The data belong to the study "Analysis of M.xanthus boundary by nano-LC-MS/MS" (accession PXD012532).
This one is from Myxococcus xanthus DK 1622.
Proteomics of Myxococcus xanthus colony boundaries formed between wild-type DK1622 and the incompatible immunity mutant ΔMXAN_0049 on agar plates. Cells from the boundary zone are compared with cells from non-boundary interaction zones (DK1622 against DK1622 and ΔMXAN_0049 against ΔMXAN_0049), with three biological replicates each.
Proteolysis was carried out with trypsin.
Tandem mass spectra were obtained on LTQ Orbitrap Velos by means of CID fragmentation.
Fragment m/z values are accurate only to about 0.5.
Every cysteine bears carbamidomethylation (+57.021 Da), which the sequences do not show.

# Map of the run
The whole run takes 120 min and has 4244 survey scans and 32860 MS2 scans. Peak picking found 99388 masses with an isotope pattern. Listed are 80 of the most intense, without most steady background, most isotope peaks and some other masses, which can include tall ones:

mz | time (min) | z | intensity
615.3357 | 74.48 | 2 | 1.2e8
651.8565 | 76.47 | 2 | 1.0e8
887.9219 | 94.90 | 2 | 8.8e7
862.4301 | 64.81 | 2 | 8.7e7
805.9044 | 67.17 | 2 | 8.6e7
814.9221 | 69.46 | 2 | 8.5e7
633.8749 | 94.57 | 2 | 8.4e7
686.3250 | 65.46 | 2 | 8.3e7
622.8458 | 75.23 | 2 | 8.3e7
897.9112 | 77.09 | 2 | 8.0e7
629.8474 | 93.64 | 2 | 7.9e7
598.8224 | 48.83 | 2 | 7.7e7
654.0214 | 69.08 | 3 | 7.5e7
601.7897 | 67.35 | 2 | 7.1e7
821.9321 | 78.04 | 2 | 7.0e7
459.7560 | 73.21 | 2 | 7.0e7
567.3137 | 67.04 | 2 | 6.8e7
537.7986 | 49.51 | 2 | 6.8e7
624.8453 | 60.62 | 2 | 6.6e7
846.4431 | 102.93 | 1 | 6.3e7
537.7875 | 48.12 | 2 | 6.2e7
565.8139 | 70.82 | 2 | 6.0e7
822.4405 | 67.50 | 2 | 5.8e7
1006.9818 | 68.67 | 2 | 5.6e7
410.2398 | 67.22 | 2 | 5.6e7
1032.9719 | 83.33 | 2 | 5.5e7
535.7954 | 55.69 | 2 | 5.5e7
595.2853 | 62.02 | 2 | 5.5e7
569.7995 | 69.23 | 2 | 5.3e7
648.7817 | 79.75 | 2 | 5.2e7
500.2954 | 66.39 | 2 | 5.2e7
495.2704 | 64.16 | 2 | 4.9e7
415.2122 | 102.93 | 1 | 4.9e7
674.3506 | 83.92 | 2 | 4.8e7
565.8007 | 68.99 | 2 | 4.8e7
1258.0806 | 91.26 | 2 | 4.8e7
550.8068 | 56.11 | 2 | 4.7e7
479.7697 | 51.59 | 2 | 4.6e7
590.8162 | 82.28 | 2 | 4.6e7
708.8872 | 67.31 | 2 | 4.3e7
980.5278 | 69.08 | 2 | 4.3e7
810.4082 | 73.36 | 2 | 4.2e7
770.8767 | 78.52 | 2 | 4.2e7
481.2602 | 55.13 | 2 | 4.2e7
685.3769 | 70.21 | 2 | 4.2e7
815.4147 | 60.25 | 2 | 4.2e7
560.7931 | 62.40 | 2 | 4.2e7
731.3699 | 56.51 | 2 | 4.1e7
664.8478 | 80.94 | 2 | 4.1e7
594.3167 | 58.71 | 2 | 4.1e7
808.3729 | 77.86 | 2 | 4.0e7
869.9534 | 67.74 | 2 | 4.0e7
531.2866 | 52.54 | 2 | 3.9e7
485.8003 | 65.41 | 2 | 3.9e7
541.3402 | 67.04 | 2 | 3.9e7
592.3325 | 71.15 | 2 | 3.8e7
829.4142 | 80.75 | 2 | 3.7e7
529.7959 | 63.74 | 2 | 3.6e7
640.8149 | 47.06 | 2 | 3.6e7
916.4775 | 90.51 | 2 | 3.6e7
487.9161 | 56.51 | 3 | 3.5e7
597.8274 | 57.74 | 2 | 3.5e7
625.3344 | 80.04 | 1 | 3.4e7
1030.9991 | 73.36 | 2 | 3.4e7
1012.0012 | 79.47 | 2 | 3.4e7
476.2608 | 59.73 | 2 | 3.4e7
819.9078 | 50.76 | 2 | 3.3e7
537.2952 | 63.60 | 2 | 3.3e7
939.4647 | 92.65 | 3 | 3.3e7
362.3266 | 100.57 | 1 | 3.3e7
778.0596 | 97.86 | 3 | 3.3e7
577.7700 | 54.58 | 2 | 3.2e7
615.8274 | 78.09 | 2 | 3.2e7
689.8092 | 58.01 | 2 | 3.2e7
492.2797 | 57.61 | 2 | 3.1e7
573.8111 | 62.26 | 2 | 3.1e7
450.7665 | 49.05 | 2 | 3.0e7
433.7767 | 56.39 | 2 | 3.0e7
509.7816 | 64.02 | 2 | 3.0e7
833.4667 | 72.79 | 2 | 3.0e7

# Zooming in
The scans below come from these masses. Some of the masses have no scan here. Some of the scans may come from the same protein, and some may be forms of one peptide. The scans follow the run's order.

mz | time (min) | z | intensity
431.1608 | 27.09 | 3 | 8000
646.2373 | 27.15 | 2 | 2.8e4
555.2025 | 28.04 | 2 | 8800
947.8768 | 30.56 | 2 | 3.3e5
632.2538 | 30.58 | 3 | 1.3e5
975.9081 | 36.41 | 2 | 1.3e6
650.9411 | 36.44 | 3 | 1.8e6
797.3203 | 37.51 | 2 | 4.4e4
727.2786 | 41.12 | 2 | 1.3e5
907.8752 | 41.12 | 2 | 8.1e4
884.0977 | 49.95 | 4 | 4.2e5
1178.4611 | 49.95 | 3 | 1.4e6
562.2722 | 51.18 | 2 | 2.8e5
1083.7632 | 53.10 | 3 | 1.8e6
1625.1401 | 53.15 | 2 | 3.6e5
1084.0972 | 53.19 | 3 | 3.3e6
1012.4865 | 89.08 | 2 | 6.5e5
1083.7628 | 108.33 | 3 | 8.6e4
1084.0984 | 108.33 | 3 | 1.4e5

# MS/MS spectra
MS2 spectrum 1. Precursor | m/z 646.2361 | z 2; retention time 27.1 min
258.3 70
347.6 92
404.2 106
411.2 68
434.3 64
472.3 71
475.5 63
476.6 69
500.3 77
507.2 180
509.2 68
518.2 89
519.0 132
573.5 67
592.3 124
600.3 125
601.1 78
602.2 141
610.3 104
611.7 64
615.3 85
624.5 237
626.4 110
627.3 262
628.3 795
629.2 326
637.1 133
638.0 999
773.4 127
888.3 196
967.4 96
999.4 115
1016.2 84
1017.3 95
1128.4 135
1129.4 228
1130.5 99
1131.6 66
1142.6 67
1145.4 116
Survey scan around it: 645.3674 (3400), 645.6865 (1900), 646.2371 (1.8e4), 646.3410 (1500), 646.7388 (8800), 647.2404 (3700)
Putative IDs:
1) CNEDEHCAEK (99%)
Fragment matches:
404.2,b(3)
507.2,y(4)
509.2,y(8)²⁺
519.0,b(4)
573.5,b(9)²⁺
627.3,y(5)-NH3
637.1,prec-H2O²⁺
773.4,y(6)
888.3,y(7)
999.4,y(8)-H2O or b(8)-NH3
1016.2,b(8)
1017.3,y(8)
1128.4,b(9)-NH3
1145.4,b(9)

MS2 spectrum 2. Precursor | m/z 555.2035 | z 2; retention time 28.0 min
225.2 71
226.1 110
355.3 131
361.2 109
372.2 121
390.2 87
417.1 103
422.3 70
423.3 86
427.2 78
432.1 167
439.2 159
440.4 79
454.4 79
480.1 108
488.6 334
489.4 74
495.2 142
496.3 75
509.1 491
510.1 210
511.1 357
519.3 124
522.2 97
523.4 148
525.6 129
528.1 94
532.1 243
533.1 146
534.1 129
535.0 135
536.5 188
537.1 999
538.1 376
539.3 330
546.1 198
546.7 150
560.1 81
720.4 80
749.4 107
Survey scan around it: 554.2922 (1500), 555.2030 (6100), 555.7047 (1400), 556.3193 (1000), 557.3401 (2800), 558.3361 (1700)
Putative IDs:
1) CAEAQCQQD (95%)
Fragment matches:
361.2,b(3)
372.2,y(3)-H2O
390.2,y(3)
432.1,b(4)
546.1,prec-H2O²⁺
560.1,b(5)
720.4,b(6)
749.4,y(6)

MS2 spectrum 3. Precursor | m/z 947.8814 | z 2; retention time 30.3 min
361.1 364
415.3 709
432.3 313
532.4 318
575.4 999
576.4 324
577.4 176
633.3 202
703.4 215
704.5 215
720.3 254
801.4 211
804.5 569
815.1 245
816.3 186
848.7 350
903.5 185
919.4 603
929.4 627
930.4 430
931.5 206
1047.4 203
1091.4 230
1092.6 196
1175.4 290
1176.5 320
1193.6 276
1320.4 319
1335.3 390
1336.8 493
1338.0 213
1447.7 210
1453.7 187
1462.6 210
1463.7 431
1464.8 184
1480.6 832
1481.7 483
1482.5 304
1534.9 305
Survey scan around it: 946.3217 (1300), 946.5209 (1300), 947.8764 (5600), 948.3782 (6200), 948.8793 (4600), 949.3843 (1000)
Against scan 2, this peptide measures about 785.36 Da heavier. Shared peaks include scan 2's b(3), b(4) and b(6). Shifted by that mass: scan 2's y(6) to 1534.9 (y(14) here).
Putative IDs:
1) CAEAQCQQDTQCPGGGK (99%)
Fragment matches:
361.1,b(3)
415.3,y(5)
432.3,b(4)
575.4,y(6)
576.4,y(6) isotope
703.4,y(7)
720.3,b(6)
804.5,y(8)
919.4,y(9)
1047.4,y(10)
1091.4,b(9)
1092.6,b(9) isotope
1175.4,y(11) or b(10)-NH3
1320.4,b(11)
1335.3,y(12)
1462.6,b(12)-H2O
1463.7,y(13)
1464.8,y(13) isotope
1480.6,b(12)
1481.7,b(12) isotope
1534.9,y(14)

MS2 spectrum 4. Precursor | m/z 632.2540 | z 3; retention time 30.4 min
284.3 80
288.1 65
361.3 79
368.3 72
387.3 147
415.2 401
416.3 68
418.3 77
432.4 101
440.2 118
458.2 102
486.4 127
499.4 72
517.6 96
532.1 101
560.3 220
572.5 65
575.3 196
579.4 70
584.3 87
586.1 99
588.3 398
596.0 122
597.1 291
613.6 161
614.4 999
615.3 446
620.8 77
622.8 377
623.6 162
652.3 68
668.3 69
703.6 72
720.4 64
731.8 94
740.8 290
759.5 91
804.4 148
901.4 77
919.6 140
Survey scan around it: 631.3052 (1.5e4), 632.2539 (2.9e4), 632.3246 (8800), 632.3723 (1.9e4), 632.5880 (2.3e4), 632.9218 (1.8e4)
The same neutral mass as scan 3, at another charge and at about the same time. The peaks in common include that scan's b(3), b(6), y(5), y(6) and y(8).
Putative IDs:
1) CAEAQCQQDTQCPGGGK (99%)
Fragment matches:
288.1,y(6)²⁺
361.3,b(3)
415.2,y(5)
416.3,y(5) isotope
560.3,b(5)
575.3,y(6)
579.4,y(11)-H2O²⁺
588.3,y(11)²⁺
597.1,b(10)²⁺
668.3,y(12)²⁺
720.4,b(6)
731.8,b(12)-H2O²⁺
740.8,b(12)²⁺
804.4,y(8)
901.4,y(9)-H2O

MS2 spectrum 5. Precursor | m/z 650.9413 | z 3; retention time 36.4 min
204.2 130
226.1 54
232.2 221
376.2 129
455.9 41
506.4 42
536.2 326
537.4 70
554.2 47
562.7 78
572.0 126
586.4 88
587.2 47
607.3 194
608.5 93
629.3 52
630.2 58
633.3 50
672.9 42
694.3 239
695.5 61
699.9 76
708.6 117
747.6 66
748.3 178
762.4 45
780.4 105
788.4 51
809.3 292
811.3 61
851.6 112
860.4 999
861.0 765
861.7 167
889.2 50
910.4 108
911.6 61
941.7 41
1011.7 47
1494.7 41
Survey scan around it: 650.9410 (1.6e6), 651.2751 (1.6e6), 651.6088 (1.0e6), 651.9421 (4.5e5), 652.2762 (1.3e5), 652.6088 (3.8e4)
Putative IDs:
1) CAPKPPECTTDSACGSGR (99%)
Fragment matches:
204.2,a(2)
232.2,y(2)
376.2,y(4)
455.9,y(9)²⁺
506.4,y(10)²⁺
536.2,y(5)
554.2,b(5)
562.7,b(10)-H2O²⁺
572.0,b(10)²⁺
586.4,y(11)²⁺
607.3,y(6)
629.3,b(11)²⁺
633.3,b(6)-H2O
672.9,b(12)²⁺
694.3,y(7)
695.5,y(7) isotope
708.6,b(13)²⁺
748.3,y(14)²⁺
762.4,b(7)-H2O
780.4,b(7)
788.4,b(14)²⁺
809.3,y(8)
851.6,y(16)-H2O²⁺ or b(16)-H2O²⁺
860.4,y(16)²⁺ or b(16)²⁺
889.2,b(17)²⁺
910.4,y(9)
911.6,y(9) isotope
1494.7,y(14)

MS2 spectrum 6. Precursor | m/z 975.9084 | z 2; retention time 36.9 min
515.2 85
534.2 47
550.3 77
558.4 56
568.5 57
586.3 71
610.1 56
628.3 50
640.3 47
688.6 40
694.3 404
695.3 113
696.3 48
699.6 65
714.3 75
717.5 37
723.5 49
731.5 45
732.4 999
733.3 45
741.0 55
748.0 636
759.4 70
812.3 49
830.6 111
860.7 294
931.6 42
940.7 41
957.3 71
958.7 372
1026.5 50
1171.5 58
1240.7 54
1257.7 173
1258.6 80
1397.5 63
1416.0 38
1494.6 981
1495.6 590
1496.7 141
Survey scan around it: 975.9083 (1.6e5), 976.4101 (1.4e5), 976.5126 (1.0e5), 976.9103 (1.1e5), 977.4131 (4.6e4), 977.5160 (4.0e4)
Same neutral mass as scan 5, at another charge. The peaks in common include that scan's y(7), y(11)²⁺, y(14) and y(14)²⁺.
Putative IDs:
1) CAPKPPECTTDSACGSGR (90%)
Fragment matches:
586.3,y(11)²⁺
694.3,y(7)
695.3,y(7) isotope
748.0,y(14)²⁺
860.7,y(16)²⁺ or b(16)²⁺
1171.5,y(11)
1240.7,b(11)-NH3
1257.7,b(11)
1258.6,b(11) isotope
1494.6,y(14)
1495.6,y(14) isotope

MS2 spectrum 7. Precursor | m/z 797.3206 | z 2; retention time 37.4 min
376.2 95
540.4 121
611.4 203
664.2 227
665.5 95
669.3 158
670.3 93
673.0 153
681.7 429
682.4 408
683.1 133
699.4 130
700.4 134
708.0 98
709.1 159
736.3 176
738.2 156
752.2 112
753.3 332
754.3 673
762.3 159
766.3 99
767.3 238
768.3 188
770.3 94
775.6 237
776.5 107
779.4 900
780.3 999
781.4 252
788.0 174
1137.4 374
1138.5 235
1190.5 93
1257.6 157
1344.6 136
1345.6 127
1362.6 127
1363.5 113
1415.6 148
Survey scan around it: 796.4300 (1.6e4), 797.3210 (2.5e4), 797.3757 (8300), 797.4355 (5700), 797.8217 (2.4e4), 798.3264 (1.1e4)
Putative IDs:
1) CAPKPPECTTDSAC (90%)
Fragment matches:
673.0,b(12)²⁺ or y(12)-H2O²⁺
681.7,y(12)²⁺
780.3,b(7)
781.4,b(7) isotope
1137.4,y(10)
1138.5,y(10) isotope
1257.6,b(11)
1344.6,b(12)
1362.6,y(12)
1363.5,y(12) isotope
1415.6,b(13)

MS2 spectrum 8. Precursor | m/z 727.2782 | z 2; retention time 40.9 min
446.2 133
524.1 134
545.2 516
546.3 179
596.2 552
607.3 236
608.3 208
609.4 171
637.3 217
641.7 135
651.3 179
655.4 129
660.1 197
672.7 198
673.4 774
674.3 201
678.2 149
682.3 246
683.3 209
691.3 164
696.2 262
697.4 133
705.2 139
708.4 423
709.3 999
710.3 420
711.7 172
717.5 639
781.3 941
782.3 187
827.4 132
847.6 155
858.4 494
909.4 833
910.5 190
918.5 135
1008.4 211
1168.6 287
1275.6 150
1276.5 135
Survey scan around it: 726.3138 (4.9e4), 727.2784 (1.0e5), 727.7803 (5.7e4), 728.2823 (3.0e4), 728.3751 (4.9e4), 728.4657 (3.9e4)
Putative IDs:
1) GEVCVQGQCQEC (99%)
Fragment matches:
446.2,b(4)
545.2,b(5)
546.3,b(5) isotope
596.2,y(4)
655.4,b(6)-H2O
673.4,b(6)
674.3,b(6) isotope
781.3,y(6)
782.3,y(6) isotope
858.4,b(8)
909.4,y(7)
910.5,y(7) isotope
1008.4,y(8)
1275.6,b(11)
1276.5,b(11) isotope

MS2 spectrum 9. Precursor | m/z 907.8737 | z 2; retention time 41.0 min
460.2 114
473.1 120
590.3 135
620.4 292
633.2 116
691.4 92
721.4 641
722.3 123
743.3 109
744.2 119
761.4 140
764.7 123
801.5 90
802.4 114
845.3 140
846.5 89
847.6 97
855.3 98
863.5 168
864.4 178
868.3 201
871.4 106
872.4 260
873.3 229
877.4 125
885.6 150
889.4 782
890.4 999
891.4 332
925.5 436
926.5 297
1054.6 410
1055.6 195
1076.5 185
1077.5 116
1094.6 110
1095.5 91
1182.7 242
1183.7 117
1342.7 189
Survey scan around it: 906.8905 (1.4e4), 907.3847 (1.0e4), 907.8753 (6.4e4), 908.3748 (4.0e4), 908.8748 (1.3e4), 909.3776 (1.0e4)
Putative IDs:
1) ATDANCQEGFTCQANK (99%)
Fragment matches:
460.2,y(4)
473.1,b(5)
620.4,y(5)
633.2,b(6)
721.4,y(6)
722.3,y(6) isotope
743.3,b(7)-H2O
744.2,b(7)-NH3
761.4,b(7)
764.7,y(13)²⁺
868.3,y(7)
872.4,b(8)-H2O or y(15)²⁺
890.4,b(8)
891.4,b(8) isotope
925.5,y(8)
926.5,y(8) isotope
1054.6,y(9)
1055.6,y(9) isotope
1076.5,b(10)-H2O
1094.6,b(10)
1095.5,b(10) isotope
1182.7,y(10)
1183.7,y(10) isotope
1342.7,y(11)

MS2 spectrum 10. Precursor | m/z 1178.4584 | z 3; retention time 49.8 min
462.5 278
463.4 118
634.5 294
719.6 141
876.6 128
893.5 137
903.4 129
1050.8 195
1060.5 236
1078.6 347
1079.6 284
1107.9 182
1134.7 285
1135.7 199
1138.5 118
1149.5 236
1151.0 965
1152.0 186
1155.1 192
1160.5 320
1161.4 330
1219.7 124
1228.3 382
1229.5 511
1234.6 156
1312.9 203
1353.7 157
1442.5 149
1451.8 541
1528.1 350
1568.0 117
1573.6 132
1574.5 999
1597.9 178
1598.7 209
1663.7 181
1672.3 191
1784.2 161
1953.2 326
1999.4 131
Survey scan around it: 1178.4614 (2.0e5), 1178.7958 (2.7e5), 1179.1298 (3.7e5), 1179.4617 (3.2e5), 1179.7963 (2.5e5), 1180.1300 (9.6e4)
Putative IDs:
1) CQVPENTCASSSDCGEGQECQAGQCVTASAER (90%)
Fragment matches:
462.5,y(4)
463.4,y(4) isotope
634.5,y(6)
719.6,y(13)²⁺
876.6,y(16)²⁺ or y(8)-NH3
893.5,y(8)
1060.5,b(9)
1078.6,y(10)
1079.6,y(10) isotope
1149.5,y(11)
1219.7,b(22)-H2O²⁺
1228.3,b(22)²⁺
1234.6,b(11)
1451.8,y(27)-H2O²⁺
1573.6,y(29)²⁺

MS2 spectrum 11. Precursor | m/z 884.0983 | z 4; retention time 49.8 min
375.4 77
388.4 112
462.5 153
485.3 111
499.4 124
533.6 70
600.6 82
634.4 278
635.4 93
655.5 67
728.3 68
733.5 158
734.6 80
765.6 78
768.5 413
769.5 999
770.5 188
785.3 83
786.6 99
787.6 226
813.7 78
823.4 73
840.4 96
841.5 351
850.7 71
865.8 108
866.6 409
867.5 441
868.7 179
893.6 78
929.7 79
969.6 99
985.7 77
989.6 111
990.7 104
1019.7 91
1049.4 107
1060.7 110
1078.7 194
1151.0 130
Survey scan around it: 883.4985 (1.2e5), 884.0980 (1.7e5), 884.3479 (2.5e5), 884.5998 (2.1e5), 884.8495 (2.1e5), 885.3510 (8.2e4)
The same neutral mass as scan 10, at another charge and at about the same time. Recurring here: scan 10's y(4), y(6), y(8) and y(10).
Putative IDs:
1) CQVPENTCASSSDCGEGQECQAGQCVTASAER (90%)
Fragment matches:
375.4,y(3)
388.4,b(3)
462.5,y(4)
485.3,b(4)
533.6,y(5)
634.4,y(6)
635.4,y(6) isotope
728.3,b(6)
733.5,y(7)
734.6,y(7) isotope
867.5,y(16)-H2O²⁺
893.6,y(8)
969.6,y(18)²⁺
989.6,b(8)
1049.4,b(19)²⁺ or y(19)²⁺
1060.7,b(9) or y(10)-H2O
1078.7,y(10)

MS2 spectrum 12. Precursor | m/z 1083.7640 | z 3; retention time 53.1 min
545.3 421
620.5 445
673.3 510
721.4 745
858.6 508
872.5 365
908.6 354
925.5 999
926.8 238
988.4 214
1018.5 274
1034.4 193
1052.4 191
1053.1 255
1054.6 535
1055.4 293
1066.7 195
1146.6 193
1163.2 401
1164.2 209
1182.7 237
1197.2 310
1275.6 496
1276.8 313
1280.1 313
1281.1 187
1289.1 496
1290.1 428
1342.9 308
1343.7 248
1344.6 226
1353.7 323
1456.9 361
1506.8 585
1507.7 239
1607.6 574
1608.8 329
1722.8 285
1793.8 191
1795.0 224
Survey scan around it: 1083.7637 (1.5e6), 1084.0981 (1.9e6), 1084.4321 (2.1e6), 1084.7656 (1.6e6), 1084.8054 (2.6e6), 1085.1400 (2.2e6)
Against scan 9, this peptide measures about 1434.54 Da heavier. Shared peaks include scan 9's y(5), y(6), y(8), y(9), y(10) and y(11).
Putative IDs:
1) GEVCVQGQCQECATDANCQEGFTCQANK (99%)
Fragment matches:
545.3,b(5)
620.5,y(5)
673.3,b(6)
721.4,y(6)
858.6,b(8)
872.5,y(15)²⁺
925.5,y(8)
988.4,y(17)²⁺
1018.5,b(9)
1034.4,b(18)²⁺
1052.4,y(18)²⁺
1054.6,y(9)
1146.6,b(10)
1163.2,b(20)²⁺
1182.7,y(10)
1275.6,b(11)
1276.8,b(11) isotope
1289.1,y(22)²⁺
1342.9,y(11)
1343.7,y(11) isotope
1456.9,y(12)
1506.8,b(13)
1507.7,b(13) isotope
1607.6,b(14)
1608.8,b(14) isotope
1722.8,b(15)
1793.8,b(16)
1795.0,b(16) isotope

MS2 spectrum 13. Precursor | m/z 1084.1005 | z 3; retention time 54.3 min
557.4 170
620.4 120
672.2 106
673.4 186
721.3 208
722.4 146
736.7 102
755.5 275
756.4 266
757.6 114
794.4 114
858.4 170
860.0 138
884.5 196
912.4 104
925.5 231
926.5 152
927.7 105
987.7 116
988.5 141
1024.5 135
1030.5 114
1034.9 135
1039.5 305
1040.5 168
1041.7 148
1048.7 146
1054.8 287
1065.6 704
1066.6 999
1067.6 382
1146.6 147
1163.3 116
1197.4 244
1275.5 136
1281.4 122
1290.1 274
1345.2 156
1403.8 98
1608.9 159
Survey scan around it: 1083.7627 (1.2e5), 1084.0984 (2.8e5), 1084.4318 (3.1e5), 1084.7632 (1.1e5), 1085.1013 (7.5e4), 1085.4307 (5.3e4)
Putative IDs:
1) GEVCVQGQCQECATDANCQEGFTCQANK as its M+1 isotope (45%)
2) GEVCVQGQCQECATDAN(deam)CQEGFTCQANK (25%)
3) GEVCVQGQCQECATDANCQ(deam)EGFTCQANK (10%)
Fragment matches (best match):
620.4,y(5)
672.2,y(11)²⁺
673.4,b(6)
721.3,y(6)
858.4,b(8)
925.5,y(8)
926.5,y(8) isotope
1146.6,b(10)
1163.3,b(20)²⁺
1275.5,b(11)

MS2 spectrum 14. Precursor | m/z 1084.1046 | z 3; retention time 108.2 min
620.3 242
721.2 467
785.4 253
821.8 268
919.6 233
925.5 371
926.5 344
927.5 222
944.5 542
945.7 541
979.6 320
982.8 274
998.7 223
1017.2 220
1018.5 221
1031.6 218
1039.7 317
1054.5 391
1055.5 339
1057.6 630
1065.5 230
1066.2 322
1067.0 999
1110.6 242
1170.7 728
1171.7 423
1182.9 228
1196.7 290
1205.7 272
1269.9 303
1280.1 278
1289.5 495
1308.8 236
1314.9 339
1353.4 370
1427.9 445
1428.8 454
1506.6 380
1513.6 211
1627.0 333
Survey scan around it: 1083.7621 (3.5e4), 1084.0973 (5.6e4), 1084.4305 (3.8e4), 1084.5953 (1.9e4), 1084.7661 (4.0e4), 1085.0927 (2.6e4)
Putative IDs:
1) GEVCVQGQCQECATDANCQEGFTCQANK as its M+1 isotope (40%)
2) GEVCVQGQCQECATDAN(deam)CQEGFTCQANK (25%)
3) GEVCVQGQCQ(deam)ECATDANCQEGFTCQANK (10%)
4) GEVCVQGQCQECATDANCQ(deam)EGFTCQANK (5%)
Fragment matches (best match):
620.3,y(5)
721.2,y(6)
821.8,y(14)²⁺
925.5,y(8)
1018.5,b(9)
1054.5,y(9)
1196.7,y(20)²⁺
1280.1,y(22)-H2O²⁺
1353.4,y(23)²⁺
1506.6,b(13)

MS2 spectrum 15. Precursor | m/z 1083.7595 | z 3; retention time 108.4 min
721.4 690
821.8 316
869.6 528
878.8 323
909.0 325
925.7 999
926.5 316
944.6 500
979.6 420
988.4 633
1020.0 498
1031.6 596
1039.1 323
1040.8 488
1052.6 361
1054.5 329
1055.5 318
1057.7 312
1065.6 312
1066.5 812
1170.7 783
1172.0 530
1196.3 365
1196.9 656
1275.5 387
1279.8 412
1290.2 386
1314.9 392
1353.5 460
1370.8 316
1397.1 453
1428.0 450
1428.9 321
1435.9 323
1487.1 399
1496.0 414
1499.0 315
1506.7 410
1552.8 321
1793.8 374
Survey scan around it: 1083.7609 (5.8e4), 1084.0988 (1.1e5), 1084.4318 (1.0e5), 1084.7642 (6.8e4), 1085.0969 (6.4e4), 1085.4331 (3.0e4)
Same precursor as scan 12, but 55 min later. Recurring here: that scan's b(11), b(13), b(16), y(6), y(8), y(9) and y(18)²⁺.
Putative IDs:
1) GEVCVQGQCQECATDANCQEGFTCQANK (90%)
Fragment matches:
721.4,y(6)
821.8,y(14)²⁺
925.7,y(8)
926.5,y(8) isotope
1052.6,y(18)²⁺
1054.5,y(9)
1196.9,y(20)²⁺
1275.5,b(11)
1353.5,y(23)²⁺
1506.7,b(13)
1793.8,b(16)

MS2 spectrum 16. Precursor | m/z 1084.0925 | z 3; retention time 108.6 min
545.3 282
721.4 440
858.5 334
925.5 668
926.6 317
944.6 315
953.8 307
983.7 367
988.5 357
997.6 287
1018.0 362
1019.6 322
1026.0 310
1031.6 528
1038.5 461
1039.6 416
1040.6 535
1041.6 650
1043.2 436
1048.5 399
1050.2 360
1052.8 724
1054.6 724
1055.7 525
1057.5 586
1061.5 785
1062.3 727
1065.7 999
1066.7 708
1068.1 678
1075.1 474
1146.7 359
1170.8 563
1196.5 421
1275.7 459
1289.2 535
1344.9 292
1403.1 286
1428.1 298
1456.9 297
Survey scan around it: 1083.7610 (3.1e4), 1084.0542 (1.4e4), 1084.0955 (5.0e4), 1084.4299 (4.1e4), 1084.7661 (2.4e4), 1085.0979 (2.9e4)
Putative IDs:
1) GEVCVQGQCQECATDAN(deam)CQEGFTCQANK (35%)
2) GEVCVQGQCQECATDANCQEGFTCQANK as its M+1 isotope (20%)
3) GEVCVQGQCQECATDANCQ(deam)EGFTCQANK (20%)
Fragment matches (best match):
545.3,b(5)
721.4,y(6)
858.5,b(8)
925.5,y(8)
926.6,y(8) isotope
988.5,y(17)²⁺
1052.8,y(18)²⁺
1054.6,y(9)
1055.7,y(9) isotope
1146.7,b(10)
1275.7,b(11)
1344.9,y(23)-H2O²⁺
1403.1,y(24)²⁺

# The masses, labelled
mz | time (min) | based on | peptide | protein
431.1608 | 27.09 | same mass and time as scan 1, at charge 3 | CNEDEHCAEK | OmpA family protein (Q1D218)
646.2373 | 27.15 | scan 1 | CNEDEHCAEK | OmpA family protein (Q1D218)
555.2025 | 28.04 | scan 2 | CAEAQCQQD | OmpA family protein (Q1D218)
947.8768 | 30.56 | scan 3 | CAEAQCQQDTQCPGGGK | OmpA family protein (Q1D218)
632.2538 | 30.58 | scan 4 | CAEAQCQQDTQCPGGGK | OmpA family protein (Q1D218)
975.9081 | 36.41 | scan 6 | CAPKPPECTTDSACGSGR | OmpA family protein (Q1D218)
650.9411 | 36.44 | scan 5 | CAPKPPECTTDSACGSGR | OmpA family protein (Q1D218)
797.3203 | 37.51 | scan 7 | CAPKPPECTTDSAC | OmpA family protein (Q1D218)
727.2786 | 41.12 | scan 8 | GEVCVQGQCQEC | OmpA family protein (Q1D218)
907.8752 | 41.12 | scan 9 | ATDANCQEGFTCQANK | OmpA family protein (Q1D218)
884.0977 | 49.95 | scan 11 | CQVPENTCASSSDCGEGQECQAGQCVTASAER | OmpA family protein (Q1D218)
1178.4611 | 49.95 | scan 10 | CQVPENTCASSSDCGEGQECQAGQCVTASAER | OmpA family protein (Q1D218)
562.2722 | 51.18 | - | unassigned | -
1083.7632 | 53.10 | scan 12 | GEVCVQGQCQECATDANCQEGFTCQANK | OmpA family protein (Q1D218)
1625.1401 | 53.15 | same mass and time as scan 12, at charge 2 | GEVCVQGQCQECATDANCQEGFTCQANK | OmpA family protein (Q1D218)
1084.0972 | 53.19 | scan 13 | GEVCVQGQCQECATDANCQEGFTCQANK as its M+1 isotope (only a guess) | OmpA family protein (Q1D218), if the peptide is right
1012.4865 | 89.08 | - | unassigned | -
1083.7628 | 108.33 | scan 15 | GEVCVQGQCQECATDANCQEGFTCQANK | OmpA family protein (Q1D218)
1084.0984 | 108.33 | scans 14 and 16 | GEVCVQGQCQECATDANCQEGFTCQANK as its M+1 isotope (modification uncertain) | OmpA family protein (Q1D218)

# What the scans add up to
- Scans 1, 2, 3, 4, 5, 6, 7, 8, 9, 10, 11, 12, 14 and 15: 9 peptides of OmpA family protein (MXAN_5152, Q1D218). These scans cover residues 27-82, 89-105 and 111-142 of its 249 residues. Scans 13 and 16 may belong here too.